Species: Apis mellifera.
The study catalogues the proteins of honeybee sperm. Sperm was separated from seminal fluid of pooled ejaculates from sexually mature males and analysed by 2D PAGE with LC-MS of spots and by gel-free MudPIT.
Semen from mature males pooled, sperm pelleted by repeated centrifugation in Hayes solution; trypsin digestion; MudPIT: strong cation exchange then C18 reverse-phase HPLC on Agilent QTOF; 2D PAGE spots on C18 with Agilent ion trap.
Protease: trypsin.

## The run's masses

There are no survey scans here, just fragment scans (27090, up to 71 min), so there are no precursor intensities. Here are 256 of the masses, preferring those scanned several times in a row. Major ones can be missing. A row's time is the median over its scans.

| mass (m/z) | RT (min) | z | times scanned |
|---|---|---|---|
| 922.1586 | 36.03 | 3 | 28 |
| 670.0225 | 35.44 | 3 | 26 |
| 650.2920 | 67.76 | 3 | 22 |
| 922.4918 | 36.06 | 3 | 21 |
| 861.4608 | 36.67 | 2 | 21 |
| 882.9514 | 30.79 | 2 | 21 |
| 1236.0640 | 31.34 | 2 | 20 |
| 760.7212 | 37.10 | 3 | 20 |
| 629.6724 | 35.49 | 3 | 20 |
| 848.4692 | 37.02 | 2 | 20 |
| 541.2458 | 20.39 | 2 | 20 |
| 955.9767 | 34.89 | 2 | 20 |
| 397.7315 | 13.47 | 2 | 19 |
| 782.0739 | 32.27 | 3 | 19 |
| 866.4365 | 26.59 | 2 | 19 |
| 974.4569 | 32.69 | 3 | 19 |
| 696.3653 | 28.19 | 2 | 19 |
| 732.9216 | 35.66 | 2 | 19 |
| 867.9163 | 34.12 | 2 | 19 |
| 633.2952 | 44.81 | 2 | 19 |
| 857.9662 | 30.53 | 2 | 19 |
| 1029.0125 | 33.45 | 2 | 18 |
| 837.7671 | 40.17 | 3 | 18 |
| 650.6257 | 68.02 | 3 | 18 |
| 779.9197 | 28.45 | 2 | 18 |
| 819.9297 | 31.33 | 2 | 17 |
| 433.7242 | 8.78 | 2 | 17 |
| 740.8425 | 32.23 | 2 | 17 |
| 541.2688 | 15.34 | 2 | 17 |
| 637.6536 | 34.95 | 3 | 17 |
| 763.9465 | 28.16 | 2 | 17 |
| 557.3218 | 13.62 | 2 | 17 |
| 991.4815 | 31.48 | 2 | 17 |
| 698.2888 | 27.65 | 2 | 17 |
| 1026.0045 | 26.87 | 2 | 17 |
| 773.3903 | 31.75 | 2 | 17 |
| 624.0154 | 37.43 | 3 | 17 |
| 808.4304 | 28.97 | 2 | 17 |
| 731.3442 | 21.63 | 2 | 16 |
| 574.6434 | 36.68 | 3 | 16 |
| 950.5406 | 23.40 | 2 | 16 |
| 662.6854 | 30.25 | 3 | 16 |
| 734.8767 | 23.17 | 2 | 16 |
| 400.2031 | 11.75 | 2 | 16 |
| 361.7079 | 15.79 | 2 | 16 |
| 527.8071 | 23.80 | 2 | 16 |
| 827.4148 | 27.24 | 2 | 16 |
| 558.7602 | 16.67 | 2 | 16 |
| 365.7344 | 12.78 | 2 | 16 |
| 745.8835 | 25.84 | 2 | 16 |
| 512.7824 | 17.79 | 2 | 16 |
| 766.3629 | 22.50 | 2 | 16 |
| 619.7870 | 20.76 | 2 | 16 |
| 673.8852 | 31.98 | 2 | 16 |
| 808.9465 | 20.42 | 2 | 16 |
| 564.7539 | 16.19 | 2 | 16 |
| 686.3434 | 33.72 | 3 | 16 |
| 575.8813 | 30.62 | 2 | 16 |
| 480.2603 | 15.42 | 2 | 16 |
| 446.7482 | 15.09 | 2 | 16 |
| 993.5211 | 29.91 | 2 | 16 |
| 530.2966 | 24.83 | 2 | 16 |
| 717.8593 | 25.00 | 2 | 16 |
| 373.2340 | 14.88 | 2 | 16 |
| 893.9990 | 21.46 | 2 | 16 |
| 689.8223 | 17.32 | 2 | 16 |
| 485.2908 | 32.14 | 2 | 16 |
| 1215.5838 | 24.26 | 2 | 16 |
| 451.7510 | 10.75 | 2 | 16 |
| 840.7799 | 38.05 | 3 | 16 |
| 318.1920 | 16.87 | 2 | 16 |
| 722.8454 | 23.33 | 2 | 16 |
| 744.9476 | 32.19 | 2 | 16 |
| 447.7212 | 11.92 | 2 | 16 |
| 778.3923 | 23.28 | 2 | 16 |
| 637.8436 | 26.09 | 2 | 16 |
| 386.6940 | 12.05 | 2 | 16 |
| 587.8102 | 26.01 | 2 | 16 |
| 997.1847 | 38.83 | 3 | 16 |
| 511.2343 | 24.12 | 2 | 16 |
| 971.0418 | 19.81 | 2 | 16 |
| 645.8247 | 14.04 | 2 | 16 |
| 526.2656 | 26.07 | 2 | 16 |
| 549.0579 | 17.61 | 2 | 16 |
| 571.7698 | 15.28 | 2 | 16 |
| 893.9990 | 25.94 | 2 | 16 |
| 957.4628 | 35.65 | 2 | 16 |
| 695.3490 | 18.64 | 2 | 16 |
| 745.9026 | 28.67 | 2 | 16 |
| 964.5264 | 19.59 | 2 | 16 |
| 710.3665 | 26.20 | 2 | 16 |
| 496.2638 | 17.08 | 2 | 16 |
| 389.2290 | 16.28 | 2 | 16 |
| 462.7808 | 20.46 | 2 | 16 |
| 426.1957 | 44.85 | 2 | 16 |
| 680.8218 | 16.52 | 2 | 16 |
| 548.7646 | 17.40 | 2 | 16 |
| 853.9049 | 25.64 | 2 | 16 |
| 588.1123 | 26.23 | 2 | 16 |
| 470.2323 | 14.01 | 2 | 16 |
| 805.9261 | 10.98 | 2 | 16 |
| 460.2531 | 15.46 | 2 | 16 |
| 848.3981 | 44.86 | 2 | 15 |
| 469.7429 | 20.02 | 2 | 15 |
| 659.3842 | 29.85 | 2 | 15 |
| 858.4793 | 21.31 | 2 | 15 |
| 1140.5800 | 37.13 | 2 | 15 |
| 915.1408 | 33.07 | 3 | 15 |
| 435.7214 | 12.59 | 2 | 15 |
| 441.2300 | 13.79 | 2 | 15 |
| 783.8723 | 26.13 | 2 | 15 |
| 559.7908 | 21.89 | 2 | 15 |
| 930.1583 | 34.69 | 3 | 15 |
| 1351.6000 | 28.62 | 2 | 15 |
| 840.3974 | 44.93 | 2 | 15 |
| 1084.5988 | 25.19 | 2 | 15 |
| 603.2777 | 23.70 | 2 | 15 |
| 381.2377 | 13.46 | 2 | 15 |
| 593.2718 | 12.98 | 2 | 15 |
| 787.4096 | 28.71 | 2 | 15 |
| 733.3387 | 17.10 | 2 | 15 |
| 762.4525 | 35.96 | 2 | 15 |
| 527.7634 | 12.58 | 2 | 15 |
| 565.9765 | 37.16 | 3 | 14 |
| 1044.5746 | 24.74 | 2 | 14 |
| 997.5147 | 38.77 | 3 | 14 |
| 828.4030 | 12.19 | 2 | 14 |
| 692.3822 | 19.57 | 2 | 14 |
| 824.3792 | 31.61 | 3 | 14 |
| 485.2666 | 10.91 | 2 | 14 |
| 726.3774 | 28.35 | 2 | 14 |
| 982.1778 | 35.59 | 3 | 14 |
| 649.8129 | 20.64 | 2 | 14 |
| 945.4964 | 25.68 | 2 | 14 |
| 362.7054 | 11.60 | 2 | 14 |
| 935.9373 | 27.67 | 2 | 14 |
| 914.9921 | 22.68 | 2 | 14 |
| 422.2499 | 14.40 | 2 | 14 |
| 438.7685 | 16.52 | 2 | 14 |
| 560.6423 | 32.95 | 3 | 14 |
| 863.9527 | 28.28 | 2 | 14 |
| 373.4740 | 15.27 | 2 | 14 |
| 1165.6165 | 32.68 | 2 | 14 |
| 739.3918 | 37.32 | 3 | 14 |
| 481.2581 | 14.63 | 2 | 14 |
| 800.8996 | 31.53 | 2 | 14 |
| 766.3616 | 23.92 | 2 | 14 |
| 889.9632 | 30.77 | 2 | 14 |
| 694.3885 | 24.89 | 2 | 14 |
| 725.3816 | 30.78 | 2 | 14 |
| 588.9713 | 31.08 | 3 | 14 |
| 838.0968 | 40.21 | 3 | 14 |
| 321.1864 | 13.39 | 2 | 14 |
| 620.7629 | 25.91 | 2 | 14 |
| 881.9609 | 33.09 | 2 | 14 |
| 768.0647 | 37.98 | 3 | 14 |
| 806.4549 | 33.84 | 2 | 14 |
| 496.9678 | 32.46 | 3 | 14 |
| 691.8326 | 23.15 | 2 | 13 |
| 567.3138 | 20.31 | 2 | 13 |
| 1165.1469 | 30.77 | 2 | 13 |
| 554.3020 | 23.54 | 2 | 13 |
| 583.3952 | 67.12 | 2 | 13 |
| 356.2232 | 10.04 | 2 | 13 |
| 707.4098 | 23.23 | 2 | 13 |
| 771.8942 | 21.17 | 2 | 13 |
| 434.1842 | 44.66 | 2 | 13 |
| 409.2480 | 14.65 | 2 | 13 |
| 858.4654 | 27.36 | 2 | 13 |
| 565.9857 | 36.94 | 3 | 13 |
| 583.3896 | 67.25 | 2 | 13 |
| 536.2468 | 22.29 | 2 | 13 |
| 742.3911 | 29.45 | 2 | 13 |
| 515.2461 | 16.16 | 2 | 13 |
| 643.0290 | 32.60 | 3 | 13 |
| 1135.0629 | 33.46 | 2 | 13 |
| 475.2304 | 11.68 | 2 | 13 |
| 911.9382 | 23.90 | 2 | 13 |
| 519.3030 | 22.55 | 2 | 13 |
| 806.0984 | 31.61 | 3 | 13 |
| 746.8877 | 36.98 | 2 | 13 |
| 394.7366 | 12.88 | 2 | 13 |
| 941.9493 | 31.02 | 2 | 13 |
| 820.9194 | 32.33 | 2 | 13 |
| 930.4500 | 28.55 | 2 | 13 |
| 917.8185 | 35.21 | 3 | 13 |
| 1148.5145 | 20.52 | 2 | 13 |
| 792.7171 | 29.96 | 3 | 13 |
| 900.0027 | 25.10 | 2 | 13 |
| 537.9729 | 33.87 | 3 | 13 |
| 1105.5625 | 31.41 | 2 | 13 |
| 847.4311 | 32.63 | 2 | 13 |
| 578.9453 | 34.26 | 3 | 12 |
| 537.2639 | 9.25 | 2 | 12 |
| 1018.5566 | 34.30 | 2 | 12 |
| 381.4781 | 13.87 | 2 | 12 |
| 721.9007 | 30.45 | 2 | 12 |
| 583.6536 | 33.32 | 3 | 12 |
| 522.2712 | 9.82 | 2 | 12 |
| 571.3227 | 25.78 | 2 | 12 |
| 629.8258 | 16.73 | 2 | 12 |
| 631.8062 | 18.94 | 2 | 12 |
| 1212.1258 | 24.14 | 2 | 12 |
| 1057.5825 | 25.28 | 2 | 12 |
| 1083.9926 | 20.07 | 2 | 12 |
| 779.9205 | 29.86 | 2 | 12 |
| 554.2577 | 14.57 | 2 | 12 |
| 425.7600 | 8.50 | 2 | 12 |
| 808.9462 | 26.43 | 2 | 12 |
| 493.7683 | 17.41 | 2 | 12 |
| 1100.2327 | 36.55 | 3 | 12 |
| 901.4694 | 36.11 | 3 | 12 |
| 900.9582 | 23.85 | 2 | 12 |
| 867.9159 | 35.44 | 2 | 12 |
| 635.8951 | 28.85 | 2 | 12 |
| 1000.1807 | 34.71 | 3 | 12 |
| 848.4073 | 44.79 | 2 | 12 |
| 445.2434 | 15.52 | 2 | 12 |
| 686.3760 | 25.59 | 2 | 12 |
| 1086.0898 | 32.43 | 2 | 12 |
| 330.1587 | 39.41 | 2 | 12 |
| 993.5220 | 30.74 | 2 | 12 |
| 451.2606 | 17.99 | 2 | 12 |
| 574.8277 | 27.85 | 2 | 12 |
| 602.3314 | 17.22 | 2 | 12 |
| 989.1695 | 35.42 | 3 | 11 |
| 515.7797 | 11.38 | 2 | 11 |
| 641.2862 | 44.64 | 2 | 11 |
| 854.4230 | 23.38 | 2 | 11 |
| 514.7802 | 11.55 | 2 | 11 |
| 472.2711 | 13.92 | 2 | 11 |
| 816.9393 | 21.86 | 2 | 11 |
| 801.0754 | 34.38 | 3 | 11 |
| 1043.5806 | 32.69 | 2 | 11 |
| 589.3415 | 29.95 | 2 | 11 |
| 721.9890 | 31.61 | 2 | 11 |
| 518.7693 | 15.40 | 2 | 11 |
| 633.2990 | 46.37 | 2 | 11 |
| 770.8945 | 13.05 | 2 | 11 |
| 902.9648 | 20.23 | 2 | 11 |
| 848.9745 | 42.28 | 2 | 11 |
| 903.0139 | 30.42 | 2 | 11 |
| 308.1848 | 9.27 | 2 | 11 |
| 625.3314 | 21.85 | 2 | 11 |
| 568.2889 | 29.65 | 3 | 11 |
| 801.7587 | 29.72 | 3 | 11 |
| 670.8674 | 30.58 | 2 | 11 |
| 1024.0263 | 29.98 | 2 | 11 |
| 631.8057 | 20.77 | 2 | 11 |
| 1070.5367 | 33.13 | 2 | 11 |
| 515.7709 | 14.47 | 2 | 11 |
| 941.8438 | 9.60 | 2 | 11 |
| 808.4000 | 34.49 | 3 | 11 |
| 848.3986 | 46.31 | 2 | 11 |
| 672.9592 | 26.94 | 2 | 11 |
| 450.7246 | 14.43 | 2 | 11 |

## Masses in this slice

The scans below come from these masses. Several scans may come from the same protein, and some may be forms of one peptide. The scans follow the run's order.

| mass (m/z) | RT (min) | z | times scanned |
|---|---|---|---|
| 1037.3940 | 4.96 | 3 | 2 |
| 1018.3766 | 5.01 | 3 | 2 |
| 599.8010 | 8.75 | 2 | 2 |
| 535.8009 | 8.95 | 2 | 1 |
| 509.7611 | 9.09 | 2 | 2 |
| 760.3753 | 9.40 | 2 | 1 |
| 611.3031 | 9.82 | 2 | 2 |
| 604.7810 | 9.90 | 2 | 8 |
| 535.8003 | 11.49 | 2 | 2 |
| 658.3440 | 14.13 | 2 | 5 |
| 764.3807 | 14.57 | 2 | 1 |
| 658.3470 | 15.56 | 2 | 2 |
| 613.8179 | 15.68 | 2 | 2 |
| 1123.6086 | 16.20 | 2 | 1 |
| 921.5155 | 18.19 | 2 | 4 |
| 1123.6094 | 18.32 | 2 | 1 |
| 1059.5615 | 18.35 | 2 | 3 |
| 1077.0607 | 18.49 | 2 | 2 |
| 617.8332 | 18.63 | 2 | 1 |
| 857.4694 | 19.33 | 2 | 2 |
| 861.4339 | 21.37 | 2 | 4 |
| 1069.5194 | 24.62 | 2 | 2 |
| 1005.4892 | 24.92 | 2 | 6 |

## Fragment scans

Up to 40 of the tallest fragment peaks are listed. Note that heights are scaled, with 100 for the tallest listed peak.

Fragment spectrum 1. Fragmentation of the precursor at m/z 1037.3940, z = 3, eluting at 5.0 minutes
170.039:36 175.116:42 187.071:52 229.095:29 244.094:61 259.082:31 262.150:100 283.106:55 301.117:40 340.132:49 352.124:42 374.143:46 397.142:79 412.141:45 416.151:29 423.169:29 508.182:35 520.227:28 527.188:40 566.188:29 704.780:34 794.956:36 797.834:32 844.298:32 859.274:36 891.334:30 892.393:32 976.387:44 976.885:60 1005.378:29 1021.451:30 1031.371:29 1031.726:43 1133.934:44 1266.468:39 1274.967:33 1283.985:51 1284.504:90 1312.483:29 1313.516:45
Ions assigned: 175.116 y1, 262.150 y2, 520.227 y4, 892.393 y7, 1021.451 y8, 704.780 y11++, 797.834 y13++, 976.387 y18++, 1133.934 y21++, 1283.985 y25++, 229.095 b4, 844.298 b11, 374.143 y6-NH3++, 1274.967 y25-H2O++, 397.142 b6-H2O, 1312.483 b17-H2O, 1031.371 precursor-H2O+++, 1031.726 precursor-NH3+++, 187.071 internal-GE, 244.094 internal-GGE, 301.117 internal-GGGE, 976.885 y18++ isotope, 1284.504 y25++ isotope
Proposed sequence: GGGGGEEGGGEGEEGGGGEGEEEEEKEDEESR
Certainty: probable, 90%
Other contenders: none

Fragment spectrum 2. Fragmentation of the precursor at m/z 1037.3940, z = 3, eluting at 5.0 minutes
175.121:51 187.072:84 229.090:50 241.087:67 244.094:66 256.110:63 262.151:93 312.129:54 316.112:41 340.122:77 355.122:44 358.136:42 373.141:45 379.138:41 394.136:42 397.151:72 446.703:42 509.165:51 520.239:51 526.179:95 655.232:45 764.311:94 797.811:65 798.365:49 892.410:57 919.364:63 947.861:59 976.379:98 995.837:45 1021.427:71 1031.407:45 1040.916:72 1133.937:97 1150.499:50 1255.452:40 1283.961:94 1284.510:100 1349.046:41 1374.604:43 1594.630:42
Same precursor as scan 1 and at about the same time. Recurring here: that scan's b4, y1, y2, y4, y7, y18++, y21++ and y25++.
Ions assigned: 175.121 y1, 262.151 y2, 520.239 y4, 764.311 y6, 892.410 y7, 446.703 y7++, 1021.427 y8, 1150.499 y9, 1594.630 y13, 797.811 y13++, 919.364 y16++, 947.861 y17++, 976.379 y18++, 1040.916 y19++, 1133.937 y21++, 1255.452 y24++, 1283.961 y25++, 229.090 b4, 397.151 b6-H2O, 526.179 b7-H2O, 1031.407 precursor-H2O+++, 187.072 internal-GE, 244.094 internal-GGE, 316.112 internal-GEE
Proposed sequence: GGGGGEEGGGEGEEGGGGEGEEEEEKEDEESR
Certainty: confident, 99%
Other contenders: none

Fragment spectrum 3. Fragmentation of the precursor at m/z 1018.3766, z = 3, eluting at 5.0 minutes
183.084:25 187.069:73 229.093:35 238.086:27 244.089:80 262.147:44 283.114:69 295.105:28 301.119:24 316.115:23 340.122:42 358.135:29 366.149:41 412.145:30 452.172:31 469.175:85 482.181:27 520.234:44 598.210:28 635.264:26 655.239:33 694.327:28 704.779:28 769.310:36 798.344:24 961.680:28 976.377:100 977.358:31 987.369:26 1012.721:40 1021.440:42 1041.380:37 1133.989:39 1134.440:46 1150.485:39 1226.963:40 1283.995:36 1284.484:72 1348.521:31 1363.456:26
Compared with scan 1, the neutral mass is about 57.05 Da lighter. Shared peaks include that scan's b4, y2, y4, y8, y11++, y18++ and y25++. Moved by the same mass, divided by the ion's charge: that scan's y13++ to 769.310 (y12++ here).
Ions assigned: 262.147 y2, 520.234 y4, 635.264 y5, 1021.440 y8, 1150.485 y9, 704.779 y11++, 769.310 y12++, 976.377 y18++, 1226.963 y23++, 1283.995 y25++, 1348.521 y26++, 229.093 b4, 358.135 b5, 340.122 b5-H2O, 469.175 b6-H2O, 1012.721 precursor-NH3+++, 187.069 internal-GE, 244.089 internal-GGE, 301.119 internal-GGGE, 316.115 internal-GEE, 1284.484 y25++ isotope
Proposed sequence: GGGGEEGGGEGEEGGGGEGEEEEEKEDEESR
Certainty: probable, 90%
Other contenders: none

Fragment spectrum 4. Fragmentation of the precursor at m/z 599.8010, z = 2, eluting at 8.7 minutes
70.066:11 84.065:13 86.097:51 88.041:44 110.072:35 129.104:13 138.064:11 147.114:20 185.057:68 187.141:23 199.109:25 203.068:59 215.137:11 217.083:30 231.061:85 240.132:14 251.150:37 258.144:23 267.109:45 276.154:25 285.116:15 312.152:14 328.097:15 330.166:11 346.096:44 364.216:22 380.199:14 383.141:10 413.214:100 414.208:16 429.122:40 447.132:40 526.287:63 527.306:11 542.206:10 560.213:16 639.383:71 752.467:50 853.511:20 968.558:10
Ions assigned: 147.114 y1, 276.154 y2, 413.214 y3, 526.287 y4, 639.383 y5, 752.467 y6, 853.511 y7, 968.558 y8, 231.061 b2, 346.096 b3, 447.132 b4, 560.213 b5, 129.104 y1-H2O, 258.144 y2-H2O, 429.122 b4-H2O, 542.206 b5-H2O, 88.041 a1, 203.068 a2, 187.141 internal-TL-CO, 215.137 internal-TL, 217.083 internal-DT, 251.150 internal-IH, 267.109 internal-HE, 312.152 internal-DTL-H2O, 330.166 internal-DTL, 86.097 immonium L/I, 110.072 immonium H
Proposed sequence: DDDTLIIHEK
Certainty: confident, 99%
Other contenders: none

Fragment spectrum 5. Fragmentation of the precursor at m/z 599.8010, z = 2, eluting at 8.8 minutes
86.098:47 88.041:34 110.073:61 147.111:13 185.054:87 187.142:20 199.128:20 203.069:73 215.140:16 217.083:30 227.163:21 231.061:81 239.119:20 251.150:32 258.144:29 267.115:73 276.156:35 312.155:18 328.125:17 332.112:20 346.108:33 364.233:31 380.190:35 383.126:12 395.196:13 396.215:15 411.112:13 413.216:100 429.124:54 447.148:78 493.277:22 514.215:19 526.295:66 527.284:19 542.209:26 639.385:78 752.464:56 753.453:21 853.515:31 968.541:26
Same precursor as scan 4 and at about the same time. Recurring here: scan 4's y1, y2, y3, y4, y5, y6, y7 and y8.
Ions assigned: 147.111 y1, 276.156 y2, 413.216 y3, 526.295 y4, 639.385 y5, 752.464 y6, 853.515 y7, 968.541 y8, 231.061 b2, 258.144 y2-H2O, 395.196 y3-H2O, 429.124 b4-H2O, 542.209 b5-H2O, 88.041 a1, 203.069 a2, 187.142 internal-TL-CO, 215.140 internal-TL, 217.083 internal-DT, 251.150 internal-IH, 332.112 internal-DDT, 364.233 internal-IIH, 380.190 internal-IHE, 493.277 internal-IIHE, 86.098 immonium L/I, 110.073 immonium H
Proposed sequence: DDDTLIIHEK
Certainty: confident, 99%
Other contenders: none

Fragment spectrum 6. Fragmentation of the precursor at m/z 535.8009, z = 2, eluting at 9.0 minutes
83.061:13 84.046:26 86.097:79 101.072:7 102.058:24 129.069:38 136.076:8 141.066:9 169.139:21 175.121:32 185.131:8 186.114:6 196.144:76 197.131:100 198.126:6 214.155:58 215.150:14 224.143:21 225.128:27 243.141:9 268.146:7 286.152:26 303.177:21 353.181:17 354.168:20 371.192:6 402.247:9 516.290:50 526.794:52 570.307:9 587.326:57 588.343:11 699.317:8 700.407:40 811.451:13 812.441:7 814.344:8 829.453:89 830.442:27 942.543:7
Ions assigned: 175.121 y1, 303.177 y2, 402.247 y3, 516.290 y4, 587.326 y5, 700.407 y6, 829.453 y7, 942.543 y8, 371.192 b3, 286.152 y2-NH3, 570.307 y5-NH3, 811.451 y7-H2O, 812.441 y7-NH3, 224.143 b2-H2O, 225.128 b2-NH3, 353.181 b3-H2O, 354.168 b3-NH3, 101.072 a1, 214.155 a2, 526.794 precursor-H2O++, 185.131 internal-LA, 84.046 immonium E-H2O, 86.097 immonium L/I, 102.058 immonium E
Proposed sequence: QIELANVQR
Certainty: confident, 99%
Other contenders: none

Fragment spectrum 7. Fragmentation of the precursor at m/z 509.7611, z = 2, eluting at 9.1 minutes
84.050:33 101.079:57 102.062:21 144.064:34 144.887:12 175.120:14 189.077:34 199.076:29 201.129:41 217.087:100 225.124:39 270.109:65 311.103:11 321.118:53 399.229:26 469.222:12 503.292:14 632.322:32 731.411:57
Ions assigned: 175.120 y1, 503.292 y4, 632.322 y5, 731.411 y6, 217.087 b2, 399.229 y3-NH3, 199.076 b2-H2O, 270.109 b3-H2O, 201.129 internal-SL
Proposed sequence: DTAVESLQR
Certainty: confident, 99%
Other contenders: none

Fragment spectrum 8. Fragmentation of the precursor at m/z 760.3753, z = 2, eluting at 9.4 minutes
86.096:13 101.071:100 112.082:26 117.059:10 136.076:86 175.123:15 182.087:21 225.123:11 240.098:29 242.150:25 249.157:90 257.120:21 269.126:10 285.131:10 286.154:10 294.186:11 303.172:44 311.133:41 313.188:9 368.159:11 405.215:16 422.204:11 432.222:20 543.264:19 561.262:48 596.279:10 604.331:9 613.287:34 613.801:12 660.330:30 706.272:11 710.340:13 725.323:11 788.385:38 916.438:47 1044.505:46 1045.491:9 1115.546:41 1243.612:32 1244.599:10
Ions assigned: 175.123 y1, 303.172 y2, 432.222 y3, 561.262 y4, 660.330 y5, 788.385 y6, 916.438 y7, 1044.505 y8, 1115.546 y9, 1243.612 y10, 405.215 b3, 286.154 y2-NH3, 543.264 y4-H2O, 613.287 y10-H2O++, 613.801 y10-NH3++, 249.157 a2, 242.150 internal-LQ, 257.120 internal-QQ, 313.188 internal-LQA, 86.096 immonium L/I, 101.071 immonium Q, 136.076 immonium Y, 1045.491 y8 isotope, 1244.599 y10 isotope
Proposed sequence: YLQAQQQVEEQR
Certainty: confident, 99%
Other contenders: none

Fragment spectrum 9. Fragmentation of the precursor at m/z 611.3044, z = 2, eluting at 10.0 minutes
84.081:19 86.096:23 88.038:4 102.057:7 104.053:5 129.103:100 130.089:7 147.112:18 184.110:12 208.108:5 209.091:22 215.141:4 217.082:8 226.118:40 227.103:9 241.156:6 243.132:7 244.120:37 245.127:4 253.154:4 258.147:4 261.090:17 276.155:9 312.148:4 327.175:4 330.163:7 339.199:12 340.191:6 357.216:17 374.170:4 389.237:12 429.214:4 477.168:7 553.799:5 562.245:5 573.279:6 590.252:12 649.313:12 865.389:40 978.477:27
Ions assigned: 147.112 y1, 276.155 y2, 389.237 y3, 649.313 y5, 865.389 y7, 978.477 y8, 553.799 y9++, 244.120 b2, 357.216 b3, 573.279 b5, 129.103 y1-H2O, 130.089 y1-NH3, 258.147 y2-H2O, 374.170 y6-NH3++, 226.118 b2-H2O, 227.103 b2-NH3, 339.199 b3-H2O, 340.191 b3-NH3, 88.038 a1, 215.141 internal-IT, 217.082 internal-TD, 243.132 internal-EL, 261.090 internal-ME, 312.148 internal-ITD-H2O, 330.163 internal-ITD, 477.168 internal-TDME, 84.081 immonium K-NH3, 86.096 immonium L/I, 102.057 immonium E, 104.053 immonium M, 245.127 b2 isotope
Proposed sequence: DKITDMELEK
Certainty: confident, 99%
Other contenders: none

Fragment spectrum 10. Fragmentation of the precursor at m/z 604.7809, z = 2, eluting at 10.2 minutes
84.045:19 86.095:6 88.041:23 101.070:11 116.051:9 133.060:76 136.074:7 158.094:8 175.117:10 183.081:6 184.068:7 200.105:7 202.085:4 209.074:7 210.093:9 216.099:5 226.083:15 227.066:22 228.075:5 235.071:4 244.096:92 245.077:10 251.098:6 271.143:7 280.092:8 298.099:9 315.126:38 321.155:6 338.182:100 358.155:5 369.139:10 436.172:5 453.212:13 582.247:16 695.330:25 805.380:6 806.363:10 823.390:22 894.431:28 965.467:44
Ions assigned: 175.117 y1, 338.182 y2, 453.212 y3, 582.247 y4, 695.330 y5, 823.390 y6, 894.431 y7, 965.467 y8, 244.096 b2, 315.126 b3, 158.094 y1-NH3, 321.155 y2-NH3, 436.172 y3-NH3, 805.380 y6-H2O, 806.363 y6-NH3, 226.083 b2-H2O, 227.066 b2-NH3, 298.099 b3-NH3, 369.139 b4-NH3, 88.041 a1, 216.099 a2, 200.105 internal-QA, 245.077 internal-ED, 271.143 internal-QAA, 358.155 internal-LED, 84.045 immonium E-H2O, 86.095 immonium L/I, 101.070 immonium Q, 136.074 immonium Y
Proposed sequence: DQAAQLEDYR
Certainty: confident, 99%
Other contenders: none

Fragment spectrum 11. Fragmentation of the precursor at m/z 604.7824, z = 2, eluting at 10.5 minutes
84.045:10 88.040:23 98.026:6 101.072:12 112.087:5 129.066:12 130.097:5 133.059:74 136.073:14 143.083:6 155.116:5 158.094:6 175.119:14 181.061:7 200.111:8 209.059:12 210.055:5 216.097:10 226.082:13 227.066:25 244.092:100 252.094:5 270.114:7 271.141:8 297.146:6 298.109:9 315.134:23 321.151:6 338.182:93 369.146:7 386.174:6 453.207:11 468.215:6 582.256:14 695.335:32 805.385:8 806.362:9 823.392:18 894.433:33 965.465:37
Same precursor as scan 10 and at about the same time. The peaks in common include that scan's y1, y2, y3, y4, y5, y6, y7 and y8.
Ions assigned: 175.119 y1, 338.182 y2, 453.207 y3, 582.256 y4, 695.335 y5, 823.392 y6, 894.433 y7, 965.465 y8, 244.092 b2, 315.134 b3, 386.174 b4, 158.094 y1-NH3, 321.151 y2-NH3, 805.385 y6-H2O, 806.362 y6-NH3, 226.082 b2-H2O, 227.066 b2-NH3, 298.109 b3-NH3, 369.146 b4-NH3, 88.040 a1, 216.097 a2, 143.083 internal-AA, 271.141 internal-QAA, 84.045 immonium E-H2O, 101.072 immonium Q, 112.087 immonium R-NH3, 136.073 immonium Y
Proposed sequence: DQAAQLEDYR
Certainty: confident, 99%
Other contenders: none

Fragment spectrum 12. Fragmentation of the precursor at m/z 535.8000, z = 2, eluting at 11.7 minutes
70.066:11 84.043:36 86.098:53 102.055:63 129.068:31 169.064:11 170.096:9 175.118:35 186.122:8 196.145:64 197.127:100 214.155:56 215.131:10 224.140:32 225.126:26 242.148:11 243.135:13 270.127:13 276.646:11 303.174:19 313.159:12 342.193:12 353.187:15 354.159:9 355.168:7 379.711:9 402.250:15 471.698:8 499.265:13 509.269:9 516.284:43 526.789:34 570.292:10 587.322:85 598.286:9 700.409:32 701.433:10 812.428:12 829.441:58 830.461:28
Same precursor as scan 6, but 3 min later. The peaks in common include that scan's y1, y2, y3, y4, y5, y6 and y7.
Ions assigned: 175.118 y1, 303.174 y2, 402.250 y3, 516.284 y4, 587.322 y5, 700.409 y6, 829.441 y7, 242.148 b2, 499.265 y4-NH3, 570.292 y5-NH3, 342.193 y6-NH3++, 812.428 y7-NH3, 224.140 b2-H2O, 225.126 b2-NH3, 353.187 b3-H2O, 354.159 b3-NH3, 214.155 a2, 526.789 precursor-H2O++, 243.135 internal-IE, 84.043 immonium E-H2O, 86.098 immonium L/I, 102.055 immonium E
Proposed sequence: QIELANVQR
Certainty: confident, 99%
Other contenders: none

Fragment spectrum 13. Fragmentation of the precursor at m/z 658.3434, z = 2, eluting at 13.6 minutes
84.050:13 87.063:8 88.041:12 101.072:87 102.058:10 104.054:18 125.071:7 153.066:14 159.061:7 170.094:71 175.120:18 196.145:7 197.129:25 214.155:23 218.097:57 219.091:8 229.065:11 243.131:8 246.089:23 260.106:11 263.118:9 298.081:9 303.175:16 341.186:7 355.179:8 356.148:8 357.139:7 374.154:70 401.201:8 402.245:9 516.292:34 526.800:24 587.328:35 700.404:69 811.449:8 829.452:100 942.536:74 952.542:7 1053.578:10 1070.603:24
Relative to scan 6, the neutral mass is about 245.09 Da heavier. Recurring here: scan 6's y1, y2, y3, y4, y5, y6, y7 and y8.
Ions assigned: 175.120 y1, 303.175 y2, 402.245 y3, 516.292 y4, 587.328 y5, 700.404 y6, 829.452 y7, 942.536 y8, 1070.603 y9, 246.089 b2, 374.154 b3, 811.449 y7-H2O, 1053.578 y9-NH3, 526.800 y9-H2O++, 229.065 b2-NH3, 356.148 b3-H2O, 218.097 a2, 243.131 internal-IE, 260.106 internal-MQ, 101.072 immonium Q, 102.058 immonium E, 104.054 immonium M
Proposed sequence: NMQIELANVQR
Certainty: confident, 99%
Other contenders: none

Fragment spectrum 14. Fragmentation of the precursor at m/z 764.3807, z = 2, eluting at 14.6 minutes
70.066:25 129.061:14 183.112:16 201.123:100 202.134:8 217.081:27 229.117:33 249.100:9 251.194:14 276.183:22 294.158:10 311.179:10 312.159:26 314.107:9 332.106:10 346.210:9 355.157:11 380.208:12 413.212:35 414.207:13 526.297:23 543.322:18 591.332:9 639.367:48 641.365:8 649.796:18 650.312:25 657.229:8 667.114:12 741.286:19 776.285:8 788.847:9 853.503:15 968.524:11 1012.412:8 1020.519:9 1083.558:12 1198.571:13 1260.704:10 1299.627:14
Compared with scan 4, the neutral mass is about 329.16 Da heavier. The peaks in common include scan 4's y3, y4 and y7. Moved by the same mass: that scan's b4 to 776.285 (b7 here), y5 to 968.524 (y8 here).
Ions assigned: 413.212 y3, 526.297 y4, 639.367 y5, 853.503 y7, 968.524 y8, 1083.558 y9, 1198.571 y10, 1299.627 y11, 650.312 y11++, 229.117 b2, 776.285 b7, 312.159 b3-H2O, 657.229 b6-H2O, 201.123 a2, 217.081 internal-TD, 332.106 internal-TDD
Proposed sequence: DLTDDDTLIIHEK
Certainty: confident, 99%
Other contenders: none

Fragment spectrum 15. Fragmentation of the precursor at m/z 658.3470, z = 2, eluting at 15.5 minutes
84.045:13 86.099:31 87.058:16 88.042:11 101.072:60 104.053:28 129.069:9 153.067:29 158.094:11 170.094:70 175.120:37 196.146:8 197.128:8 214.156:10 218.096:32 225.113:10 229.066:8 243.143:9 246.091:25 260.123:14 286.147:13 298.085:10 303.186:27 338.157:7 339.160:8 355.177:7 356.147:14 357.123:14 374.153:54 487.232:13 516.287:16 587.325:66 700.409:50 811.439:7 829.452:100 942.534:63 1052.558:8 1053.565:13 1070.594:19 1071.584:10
The same precursor as scan 13, but 2 min later. Recurring here: that scan's b3, y1, y4, y5, y6, y7, y8 and y9.
Ions assigned: 175.120 y1, 516.287 y4, 587.325 y5, 700.409 y6, 829.452 y7, 942.534 y8, 1070.594 y9, 246.091 b2, 374.153 b3, 487.232 b4, 158.094 y1-NH3, 286.147 y2-NH3, 811.439 y7-H2O, 1053.565 y9-NH3, 229.066 b2-NH3, 357.123 b3-NH3, 218.096 a2, 84.045 immonium E-H2O, 86.099 immonium L/I, 87.058 immonium N, 101.072 immonium Q, 104.053 immonium M, 1071.584 y9 isotope
Proposed sequence: NMQIELANVQR
Certainty: probable, 90%
Other contenders: none

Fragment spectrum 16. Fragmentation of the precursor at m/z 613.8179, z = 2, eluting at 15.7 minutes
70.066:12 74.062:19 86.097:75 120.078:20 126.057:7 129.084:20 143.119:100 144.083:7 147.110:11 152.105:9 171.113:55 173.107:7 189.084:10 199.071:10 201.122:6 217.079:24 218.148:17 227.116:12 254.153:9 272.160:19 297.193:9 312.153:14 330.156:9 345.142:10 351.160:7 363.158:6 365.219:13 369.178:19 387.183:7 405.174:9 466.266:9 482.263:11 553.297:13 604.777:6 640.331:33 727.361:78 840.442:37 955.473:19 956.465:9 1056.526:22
Ions assigned: 147.110 y1, 218.148 y2, 365.219 y3, 466.266 y4, 553.297 y5, 640.331 y6, 727.361 y7, 840.442 y8, 955.473 y9, 1056.526 y10, 171.113 b2, 272.160 b3, 387.183 b4, 201.122 y2-NH3, 312.153 y6-NH3++, 254.153 b3-H2O, 369.178 b4-H2O, 482.263 b5-H2O, 143.119 a2, 189.084 internal-ST, 199.071 internal-TD-H2O, 217.079 internal-TD, 74.062 immonium T, 86.097 immonium L/I, 120.078 immonium F, 956.465 y9 isotope
Proposed sequence: GLTDISSSTFAK
Certainty: confident, 99%
Other contenders: none

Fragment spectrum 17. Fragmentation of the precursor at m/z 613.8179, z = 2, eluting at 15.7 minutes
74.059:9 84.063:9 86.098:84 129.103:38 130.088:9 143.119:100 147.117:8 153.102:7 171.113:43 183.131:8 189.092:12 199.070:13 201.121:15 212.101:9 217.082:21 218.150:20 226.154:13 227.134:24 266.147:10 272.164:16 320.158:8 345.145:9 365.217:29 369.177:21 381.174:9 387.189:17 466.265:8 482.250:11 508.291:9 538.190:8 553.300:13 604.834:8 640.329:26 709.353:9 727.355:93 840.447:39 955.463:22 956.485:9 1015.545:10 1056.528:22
Same precursor as scan 16 and at about the same time. Shared peaks include scan 16's y3, y4, y5, y6, y7, y8, y9 and y10.
Ions assigned: 147.117 y1, 218.150 y2, 365.217 y3, 466.265 y4, 553.300 y5, 640.329 y6, 727.355 y7, 840.447 y8, 955.463 y9, 1056.528 y10, 171.113 b2, 272.164 b3, 387.189 b4, 129.103 y1-H2O, 130.088 y1-NH3, 201.121 y2-NH3, 709.353 y7-H2O, 153.102 b2-H2O, 369.177 b4-H2O, 143.119 a2, 199.070 internal-TD-H2O, 217.082 internal-TD, 320.158 internal-TFA, 74.059 immonium T, 86.098 immonium L/I
Proposed sequence: GLTDISSSTFAK
Certainty: confident, 99%
Other contenders: none

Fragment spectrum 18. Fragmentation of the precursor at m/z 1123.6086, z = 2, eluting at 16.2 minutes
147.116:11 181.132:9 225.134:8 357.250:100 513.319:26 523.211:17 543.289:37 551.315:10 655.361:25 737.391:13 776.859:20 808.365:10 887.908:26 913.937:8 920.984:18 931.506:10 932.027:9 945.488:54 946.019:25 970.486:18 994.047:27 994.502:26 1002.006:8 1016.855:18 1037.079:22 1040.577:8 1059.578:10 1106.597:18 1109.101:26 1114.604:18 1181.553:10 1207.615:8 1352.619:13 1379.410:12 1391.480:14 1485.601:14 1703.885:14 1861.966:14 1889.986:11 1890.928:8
Ions assigned: 147.116 y1, 357.250 y3, 513.319 y5, 1703.885 y17, 1059.578 y20++, 543.289 b4, 737.391 b6, 1207.615 b10, 1889.986 b18, 945.488 b18++, 994.047 b19++, 1861.966 a18, 1114.604 precursor-H2O++, 551.315 internal-PLPSGV
Proposed sequence: KEERPPPYPLPSGVGEGVPIK
Certainty: probable, 90%
Other contenders: none

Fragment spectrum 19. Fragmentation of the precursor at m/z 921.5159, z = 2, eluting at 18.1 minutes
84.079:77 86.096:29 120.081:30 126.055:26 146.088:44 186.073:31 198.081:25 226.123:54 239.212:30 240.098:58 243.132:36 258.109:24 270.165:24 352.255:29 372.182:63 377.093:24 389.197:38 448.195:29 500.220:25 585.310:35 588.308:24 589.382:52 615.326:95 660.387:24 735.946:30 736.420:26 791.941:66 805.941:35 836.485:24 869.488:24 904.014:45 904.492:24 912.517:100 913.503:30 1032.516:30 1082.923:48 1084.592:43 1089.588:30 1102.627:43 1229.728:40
Ions assigned: 589.382 y5, 660.387 y6, 1229.728 y11, 735.946 y13++, 243.132 b2, 372.182 b3, 500.220 b4, 869.488 b7, 1084.592 y10-NH3, 791.941 y14-NH3++, 912.517 precursor-H2O++, 84.079 immonium K-NH3, 86.096 immonium L/I
Proposed sequence: EIEQLKQEIAALSNKK
Certainty: probable, 90%
Other contenders: none

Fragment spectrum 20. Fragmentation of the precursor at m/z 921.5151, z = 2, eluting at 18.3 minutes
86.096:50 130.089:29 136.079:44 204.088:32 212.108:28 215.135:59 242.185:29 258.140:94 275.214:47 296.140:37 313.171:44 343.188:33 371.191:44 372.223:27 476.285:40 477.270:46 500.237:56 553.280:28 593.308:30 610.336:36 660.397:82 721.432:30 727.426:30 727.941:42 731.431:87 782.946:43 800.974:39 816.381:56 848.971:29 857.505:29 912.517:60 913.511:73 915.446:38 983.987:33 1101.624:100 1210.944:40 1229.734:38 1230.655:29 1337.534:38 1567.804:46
Ions assigned: 275.214 y2, 476.285 y4, 660.397 y6, 731.431 y7, 1101.624 y10, 1229.734 y11, 500.237 b4, 727.426 b13++, 1567.804 b14, 130.089 y1-NH3, 372.223 y3-NH3, 215.135 a2, 912.517 precursor-H2O++, 242.185 internal-LK, 371.191 internal-IEQ, 86.096 immonium L/I
Proposed sequence: EIEQLKQEIAALSNKK
Certainty: confident, 99%
Other contenders: none

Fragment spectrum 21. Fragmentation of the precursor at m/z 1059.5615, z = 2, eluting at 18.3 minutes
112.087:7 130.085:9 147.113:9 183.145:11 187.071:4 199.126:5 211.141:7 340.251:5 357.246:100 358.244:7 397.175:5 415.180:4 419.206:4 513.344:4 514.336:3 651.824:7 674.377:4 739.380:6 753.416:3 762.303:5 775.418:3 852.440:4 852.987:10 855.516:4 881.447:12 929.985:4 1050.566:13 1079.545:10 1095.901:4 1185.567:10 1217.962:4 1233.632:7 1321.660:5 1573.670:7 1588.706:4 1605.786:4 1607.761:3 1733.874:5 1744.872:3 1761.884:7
Relative to scan 18, the neutral mass is about 128.09 Da lighter. Recurring here: scan 18's y1 and y3. Moved by the same mass, divided by the ion's charge: that scan's b18 to 1761.884 (b17 here), b18++ to 881.447 (b17++ here), b19++ to 929.985 (b18++ here).
Ions assigned: 147.113 y1, 357.246 y3, 513.344 y5, 855.516 y9, 852.440 y17++, 415.180 b3, 1079.545 b9, 1605.786 b15, 1761.884 b17, 881.447 b17++, 929.985 b18++, 130.085 y1-NH3, 397.175 b3-H2O, 651.824 b12-H2O++, 1588.706 b15-NH3, 1744.872 b17-NH3, 1733.874 a17, 1050.566 precursor-H2O++, 187.071 internal-GE, 211.141 internal-PL, 112.087 immonium R-NH3, 358.244 y3 isotope
Proposed sequence: EERPPPYPLPSGVGEGVPIK
Certainty: probable, 90%
Other contenders: none

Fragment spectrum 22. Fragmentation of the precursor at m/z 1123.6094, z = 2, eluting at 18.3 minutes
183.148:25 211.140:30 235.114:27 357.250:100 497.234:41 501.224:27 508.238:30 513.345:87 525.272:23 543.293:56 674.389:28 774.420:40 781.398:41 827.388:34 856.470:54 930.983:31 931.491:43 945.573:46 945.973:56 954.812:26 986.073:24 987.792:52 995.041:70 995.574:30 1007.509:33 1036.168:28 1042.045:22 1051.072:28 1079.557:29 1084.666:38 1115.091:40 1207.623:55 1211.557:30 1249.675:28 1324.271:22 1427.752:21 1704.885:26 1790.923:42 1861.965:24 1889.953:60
The same precursor as scan 18, but 2 min later. The peaks in common include that scan's b4, b10, b18 and y3.
Ions assigned: 357.250 y3, 513.345 y5, 1249.675 y13, 995.041 y19++, 543.293 b4, 1207.623 b10, 774.420 b14++, 1790.923 b17, 1889.953 b18, 986.073 y19-H2O++, 1051.072 y20-NH3++, 525.272 b4-H2O, 1042.045 b20-NH3++, 1861.965 a18, 1115.091 precursor-NH3++, 183.148 internal-PL-CO, 211.140 internal-PL
Proposed sequence: KEERPPPYPLPSGVGEGVPIK
Certainty: probable, 90%
Other contenders: none

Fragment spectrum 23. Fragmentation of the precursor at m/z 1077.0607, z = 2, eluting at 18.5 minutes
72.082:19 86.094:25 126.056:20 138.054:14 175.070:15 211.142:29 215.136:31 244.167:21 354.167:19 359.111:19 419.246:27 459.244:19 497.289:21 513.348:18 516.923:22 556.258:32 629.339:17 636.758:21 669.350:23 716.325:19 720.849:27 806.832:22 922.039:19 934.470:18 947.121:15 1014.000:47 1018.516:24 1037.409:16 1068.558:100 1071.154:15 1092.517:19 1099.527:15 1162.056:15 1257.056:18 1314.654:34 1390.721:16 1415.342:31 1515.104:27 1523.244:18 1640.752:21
Ions assigned: 513.348 y4, 556.258 b4, 669.350 b5, 1640.752 b13, 1068.558 precursor-NH3++, 86.094 immonium L/I
Proposed sequence: HRFDLPQIEYPEDKLPR
Certainty: possible, 60%
Other contenders: none

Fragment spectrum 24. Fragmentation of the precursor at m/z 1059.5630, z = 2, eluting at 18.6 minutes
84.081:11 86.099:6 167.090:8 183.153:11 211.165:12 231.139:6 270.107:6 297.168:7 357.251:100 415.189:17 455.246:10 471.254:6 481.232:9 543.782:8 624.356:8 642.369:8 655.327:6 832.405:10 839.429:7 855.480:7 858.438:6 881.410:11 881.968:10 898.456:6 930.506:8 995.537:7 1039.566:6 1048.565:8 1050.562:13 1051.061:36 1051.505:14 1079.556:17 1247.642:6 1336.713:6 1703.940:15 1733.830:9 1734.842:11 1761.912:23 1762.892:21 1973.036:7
Same precursor as scan 21 and at about the same time. The peaks in common include that scan's b3, b9, b17 and y3.
Ions assigned: 357.251 y3, 642.369 y6, 855.480 y9, 1039.566 y11, 1703.940 y17, 930.506 y18++, 415.189 b3, 1079.556 b9, 1761.912 b17, 881.410 b17++, 624.356 y6-H2O, 1050.562 precursor-H2O++, 1051.061 precursor-NH3++, 471.254 internal-PYPL, 84.081 immonium K-NH3, 86.099 immonium L/I, 1762.892 b17 isotope
Proposed sequence: EERPPPYPLPSGVGEGVPIK
Certainty: probable, 90%
Other contenders: none

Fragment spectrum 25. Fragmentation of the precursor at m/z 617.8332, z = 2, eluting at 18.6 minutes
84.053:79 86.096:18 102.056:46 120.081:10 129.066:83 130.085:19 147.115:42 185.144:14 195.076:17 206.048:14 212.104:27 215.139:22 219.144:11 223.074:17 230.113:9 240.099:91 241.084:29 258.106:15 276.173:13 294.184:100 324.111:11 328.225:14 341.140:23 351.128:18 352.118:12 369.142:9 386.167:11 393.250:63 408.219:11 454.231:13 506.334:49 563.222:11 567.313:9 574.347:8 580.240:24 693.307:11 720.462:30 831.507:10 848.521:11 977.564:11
Ions assigned: 147.115 y1, 294.184 y2, 393.250 y3, 506.334 y4, 720.462 y6, 848.521 y7, 977.564 y8, 258.106 b2, 130.085 y1-NH3, 276.173 y2-H2O, 831.507 y7-NH3, 240.099 b2-H2O, 241.084 b2-NH3, 369.142 b3-H2O, 102.056 a1, 230.113 a2, 215.139 internal-TL, 328.225 internal-TLI, 386.167 internal-QEQ, 86.096 immonium L/I, 120.081 immonium F
Proposed sequence: EQEQTLIVFK
Certainty: confident, 99%
Other contenders: none

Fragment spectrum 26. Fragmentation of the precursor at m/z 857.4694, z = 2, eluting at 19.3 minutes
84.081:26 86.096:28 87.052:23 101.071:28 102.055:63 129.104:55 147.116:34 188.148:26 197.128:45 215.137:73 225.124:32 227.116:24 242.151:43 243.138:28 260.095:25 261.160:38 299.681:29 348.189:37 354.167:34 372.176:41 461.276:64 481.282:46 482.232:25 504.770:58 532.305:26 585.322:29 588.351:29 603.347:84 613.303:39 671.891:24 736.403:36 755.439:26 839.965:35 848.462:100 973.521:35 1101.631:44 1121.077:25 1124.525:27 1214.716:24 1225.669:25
Against scan 20, this peptide measures about 128.09 Da lighter. Moved by the same mass: scan 20's y4 to 348.189 (y3 here), y6 to 532.305 (y5 here), y7 to 603.347 (y6 here), y10 to 973.521 (y9 here), y11 to 1101.631 (y10 here).
Ions assigned: 147.116 y1, 261.160 y2, 348.189 y3, 461.276 y4, 532.305 y5, 603.347 y6, 973.521 y9, 1101.631 y10, 1214.716 y11, 671.891 y12++, 736.403 y13++, 243.138 b2, 372.176 b3, 613.303 b5, 129.104 y1-H2O, 585.322 y6-H2O, 225.124 b2-H2O, 354.167 b3-H2O, 482.232 b4-H2O, 102.055 a1, 215.137 a2, 848.462 precursor-H2O++, 242.151 internal-QL, 84.081 immonium K-NH3, 86.096 immonium L/I, 101.071 immonium Q
Proposed sequence: EIEQLKQEIAALSNK
Certainty: confident, 99%
Other contenders: none

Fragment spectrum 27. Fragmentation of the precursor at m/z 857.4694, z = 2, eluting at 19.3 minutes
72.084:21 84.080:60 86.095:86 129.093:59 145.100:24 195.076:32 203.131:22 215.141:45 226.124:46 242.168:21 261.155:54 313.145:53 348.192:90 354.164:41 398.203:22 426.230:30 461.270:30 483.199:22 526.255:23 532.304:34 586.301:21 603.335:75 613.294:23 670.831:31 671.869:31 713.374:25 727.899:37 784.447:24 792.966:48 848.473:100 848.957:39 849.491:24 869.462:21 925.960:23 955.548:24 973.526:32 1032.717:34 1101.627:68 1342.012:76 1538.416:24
Same precursor as scan 26 and at about the same time. Shared peaks include scan 26's y2, y3, y4, y5, y6, y9 and y10.
Ions assigned: 261.155 y2, 348.192 y3, 461.270 y4, 532.304 y5, 603.335 y6, 973.526 y9, 1101.627 y10, 671.869 y12++, 792.966 y14++, 869.462 b7, 784.447 b14++, 586.301 y6-NH3, 955.548 y9-H2O, 727.899 y13-NH3++, 354.164 b3-H2O, 483.199 b4-NH3, 426.230 b7-H2O++, 215.141 a2, 848.473 precursor-H2O++, 848.957 precursor-NH3++, 84.080 immonium K-NH3, 86.095 immonium L/I
Proposed sequence: EIEQLKQEIAALSNK
Certainty: confident, 99%
Other contenders: none

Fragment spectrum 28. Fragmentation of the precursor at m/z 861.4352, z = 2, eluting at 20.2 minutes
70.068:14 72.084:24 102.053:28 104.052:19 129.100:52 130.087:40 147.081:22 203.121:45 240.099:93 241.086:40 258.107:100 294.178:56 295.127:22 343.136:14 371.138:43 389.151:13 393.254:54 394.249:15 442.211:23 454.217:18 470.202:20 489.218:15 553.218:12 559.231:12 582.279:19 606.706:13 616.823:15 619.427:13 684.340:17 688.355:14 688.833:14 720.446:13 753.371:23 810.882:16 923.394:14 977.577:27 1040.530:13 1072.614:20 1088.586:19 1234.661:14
Compared with scan 25, this peptide measures about 487.20 Da heavier. Recurring here: that scan's b2, y2, y3, y6 and y8.
Ions assigned: 294.178 y2, 393.254 y3, 619.427 y5, 720.446 y6, 977.577 y8, 1234.661 y10, 258.107 b2, 389.151 b3, 129.100 y1-H2O, 130.087 y1-NH3, 1088.586 y9-NH3, 240.099 b2-H2O, 241.086 b2-NH3, 371.138 b3-H2O, 470.202 b4-H2O, 102.053 a1, 104.052 immonium M
Proposed sequence: EQMVEQEQTLIVFK
Certainty: confident, 99%
Other contenders: none

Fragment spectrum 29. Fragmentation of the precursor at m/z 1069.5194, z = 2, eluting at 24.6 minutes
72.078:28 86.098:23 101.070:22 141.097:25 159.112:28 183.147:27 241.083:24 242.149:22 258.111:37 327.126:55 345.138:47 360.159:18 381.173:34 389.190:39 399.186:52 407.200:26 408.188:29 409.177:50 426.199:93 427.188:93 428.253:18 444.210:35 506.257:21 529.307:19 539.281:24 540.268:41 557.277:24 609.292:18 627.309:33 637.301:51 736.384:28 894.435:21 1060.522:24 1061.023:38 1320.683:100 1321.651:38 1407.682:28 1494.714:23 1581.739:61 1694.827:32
Ions assigned: 407.200 y3, 506.257 y4, 637.301 y5, 736.384 y6, 894.435 y8, 1320.683 y12, 1407.682 y13, 1494.714 y14, 1581.739 y15, 1694.827 y16, 258.111 b2, 345.138 b3, 444.210 b4, 557.277 b5, 389.190 y3-H2O, 241.083 b2-NH3, 327.126 b3-H2O, 426.199 b4-H2O, 427.188 b4-NH3, 539.281 b5-H2O, 540.268 b5-NH3, 627.309 b6-NH3, 101.070 a1, 1060.522 precursor-H2O++, 1061.023 precursor-NH3++, 360.159 internal-MVE, 72.078 immonium V, 86.098 immonium L/I
Proposed sequence: QESVLSSSPLTDSAVMVEMK
Certainty: confident, 99%
Other contenders: none

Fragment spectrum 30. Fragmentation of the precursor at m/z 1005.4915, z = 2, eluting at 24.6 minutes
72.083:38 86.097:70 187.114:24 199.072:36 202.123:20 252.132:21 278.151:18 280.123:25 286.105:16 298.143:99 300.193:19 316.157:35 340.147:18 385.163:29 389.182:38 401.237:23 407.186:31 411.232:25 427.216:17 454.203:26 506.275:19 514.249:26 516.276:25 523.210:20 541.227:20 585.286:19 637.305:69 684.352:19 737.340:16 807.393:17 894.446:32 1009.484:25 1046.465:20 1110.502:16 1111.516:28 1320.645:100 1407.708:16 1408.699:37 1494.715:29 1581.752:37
Against scan 29, the neutral mass is about 128.06 Da lighter. The peaks in common include scan 29's y5, y8, y13, y14 and y15. Moved by the same mass: scan 29's b4 to 316.157 (b3 here).
Ions assigned: 278.151 y2, 407.186 y3, 506.275 y4, 637.305 y5, 807.393 y7, 894.446 y8, 1009.484 y9, 1110.502 y10, 1320.645 y12, 1407.708 y13, 1494.715 y14, 1581.752 y15, 316.157 b3, 516.276 b5, 389.182 y3-H2O, 199.072 b2-H2O, 298.143 b3-H2O, 411.232 b4-H2O, 585.286 b6-H2O, 300.193 internal-SVL, 427.216 internal-PLTD, 514.249 internal-PLTDS, 72.083 immonium V, 86.097 immonium L/I
Proposed sequence: ESVLSSSPLTDSAVMVEMK
Certainty: confident, 99%
Other contenders: none

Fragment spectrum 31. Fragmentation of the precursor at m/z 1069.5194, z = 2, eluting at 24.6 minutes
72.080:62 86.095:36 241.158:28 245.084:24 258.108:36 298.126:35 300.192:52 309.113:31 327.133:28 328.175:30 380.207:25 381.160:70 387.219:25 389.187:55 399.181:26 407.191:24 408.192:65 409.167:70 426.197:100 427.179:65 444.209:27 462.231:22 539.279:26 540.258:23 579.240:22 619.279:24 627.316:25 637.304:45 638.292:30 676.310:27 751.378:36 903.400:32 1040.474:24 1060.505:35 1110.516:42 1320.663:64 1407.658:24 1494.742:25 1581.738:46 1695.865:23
The same precursor as scan 29 and at about the same time. Recurring here: that scan's b2, b4, y3, y5, y12, y13, y14 and y15.
Ions assigned: 407.191 y3, 637.304 y5, 1110.516 y10, 1320.663 y12, 1407.658 y13, 1494.742 y14, 1581.738 y15, 258.108 b2, 444.209 b4, 389.187 y3-H2O, 619.279 y5-H2O, 327.133 b3-H2O, 426.197 b4-H2O, 427.179 b4-NH3, 539.279 b5-H2O, 540.258 b5-NH3, 627.316 b6-NH3, 1060.505 precursor-H2O++, 300.192 internal-SVL, 387.219 internal-SVLS, 72.080 immonium V, 86.095 immonium L/I
Proposed sequence: QESVLSSSPLTDSAVMVEMK
Certainty: probable, 90%
Other contenders: none

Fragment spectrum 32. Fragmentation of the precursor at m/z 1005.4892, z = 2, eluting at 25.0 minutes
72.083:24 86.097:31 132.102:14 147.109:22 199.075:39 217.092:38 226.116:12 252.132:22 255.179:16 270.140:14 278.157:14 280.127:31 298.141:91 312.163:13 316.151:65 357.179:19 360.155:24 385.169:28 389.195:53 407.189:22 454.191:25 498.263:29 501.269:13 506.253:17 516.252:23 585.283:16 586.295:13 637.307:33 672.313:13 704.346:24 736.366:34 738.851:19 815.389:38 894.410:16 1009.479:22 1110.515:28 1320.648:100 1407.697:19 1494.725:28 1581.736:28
The same precursor as scan 30 and at about the same time. Recurring here: that scan's y3, y5, y9, y10, y12, y13, y14 and y15.
Ions assigned: 147.109 y1, 278.157 y2, 407.189 y3, 506.253 y4, 637.307 y5, 736.366 y6, 894.410 y8, 1009.479 y9, 1110.515 y10, 1320.648 y12, 1407.697 y13, 704.346 y13++, 1494.725 y14, 1581.736 y15, 316.151 b3, 516.252 b5, 389.195 y3-H2O, 738.851 y14-H2O++, 199.075 b2-H2O, 298.141 b3-H2O, 498.263 b5-H2O, 585.283 b6-H2O, 672.313 b7-H2O, 360.155 internal-MVE, 72.083 immonium V, 86.097 immonium L/I
Proposed sequence: ESVLSSSPLTDSAVMVEMK
Certainty: confident, 99%
Other contenders: none

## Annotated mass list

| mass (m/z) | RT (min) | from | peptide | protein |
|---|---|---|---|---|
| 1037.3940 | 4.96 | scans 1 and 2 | GGGGGEEGGGEGEEGGGGEGEEEEEKEDEESR | Uncharacterized protein LOC726347 (A0A7M7MY95) |
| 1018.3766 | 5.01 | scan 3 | GGGGEEGGGEGEEGGGGEGEEEEEKEDEESR | Uncharacterized protein LOC726347 (A0A7M7MY95) |
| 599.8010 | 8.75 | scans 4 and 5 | DDDTLIIHEK | Uncharacterized protein LOC726347 (A0A7M7MY95) |
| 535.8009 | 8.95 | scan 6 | QIELANVQR | Uncharacterized protein LOC726347 (A0A7M7MY95) |
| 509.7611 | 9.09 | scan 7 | DTAVESLQR | Uncharacterized protein LOC726347 (A0A7M7MY95) |
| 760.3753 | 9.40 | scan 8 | YLQAQQQVEEQR | Uncharacterized protein LOC726347 (A0A7M7MY95) |
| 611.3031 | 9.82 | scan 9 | DKITDMELEK | Uncharacterized protein LOC726347 (A0A7M7MY95) |
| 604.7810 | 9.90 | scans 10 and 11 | DQAAQLEDYR | Uncharacterized protein LOC726347 (A0A7M7MY95) |
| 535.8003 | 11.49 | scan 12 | QIELANVQR | Uncharacterized protein LOC726347 (A0A7M7MY95) |
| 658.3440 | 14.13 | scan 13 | NMQIELANVQR | Uncharacterized protein LOC726347 (A0A7M7MY95) |
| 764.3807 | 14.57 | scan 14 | DLTDDDTLIIHEK | Uncharacterized protein LOC726347 (A0A7M7MY95) |
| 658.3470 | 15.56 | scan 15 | NMQIELANVQR | Uncharacterized protein LOC726347 (A0A7M7MY95) |
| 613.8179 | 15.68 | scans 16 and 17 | GLTDISSSTFAK | Uncharacterized protein LOC726347 (A0A7M7MY95) |
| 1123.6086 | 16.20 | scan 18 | KEERPPPYPLPSGVGEGVPIK | Uncharacterized protein LOC726347 (A0A7M7MY95) |
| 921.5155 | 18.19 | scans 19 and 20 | EIEQLKQEIAALSNKK | Uncharacterized protein LOC726347 (A0A7M7MY95) |
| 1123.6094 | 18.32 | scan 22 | KEERPPPYPLPSGVGEGVPIK | Uncharacterized protein LOC726347 (A0A7M7MY95) |
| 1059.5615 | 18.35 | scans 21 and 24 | EERPPPYPLPSGVGEGVPIK | Uncharacterized protein LOC726347 (A0A7M7MY95) |
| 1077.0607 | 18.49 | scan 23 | HRFDLPQIEYPEDKLPR (uncertain) | Uncharacterized protein LOC726347 (A0A7M7MY95), if the peptide is right |
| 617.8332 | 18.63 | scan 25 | EQEQTLIVFK | Uncharacterized protein LOC726347 (A0A7M7MY95) |
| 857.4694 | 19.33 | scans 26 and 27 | EIEQLKQEIAALSNK | Uncharacterized protein LOC726347 (A0A7M7MY95) |
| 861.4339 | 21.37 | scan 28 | EQMVEQEQTLIVFK | Uncharacterized protein LOC726347 (A0A7M7MY95) |
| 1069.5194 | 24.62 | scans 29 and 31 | QESVLSSSPLTDSAVMVEMK | Uncharacterized protein LOC726347 (A0A7M7MY95) |
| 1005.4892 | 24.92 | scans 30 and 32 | ESVLSSSPLTDSAVMVEMK | Uncharacterized protein LOC726347 (A0A7M7MY95) |

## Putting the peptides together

- Scans 1, 2, 3, 4, 5, 6, 7, 8, 9, 10, 11, 12, 13, 14, 15, 16, 17, 18, 19, 20, 21, 22, 24, 25, 26, 27, 28, 29, 30, 31 and 32: 19 peptides of Uncharacterized protein LOC726347 (LOC726347, A0A7M7MY95). These scans cover residues 200-231, 247-267, 272-291, 303-331, 354-365, 392-401, 487-495, 673-683, 841-854, 873-882 and 885-896 of its 1169 residues. Scan 23 may belong here too.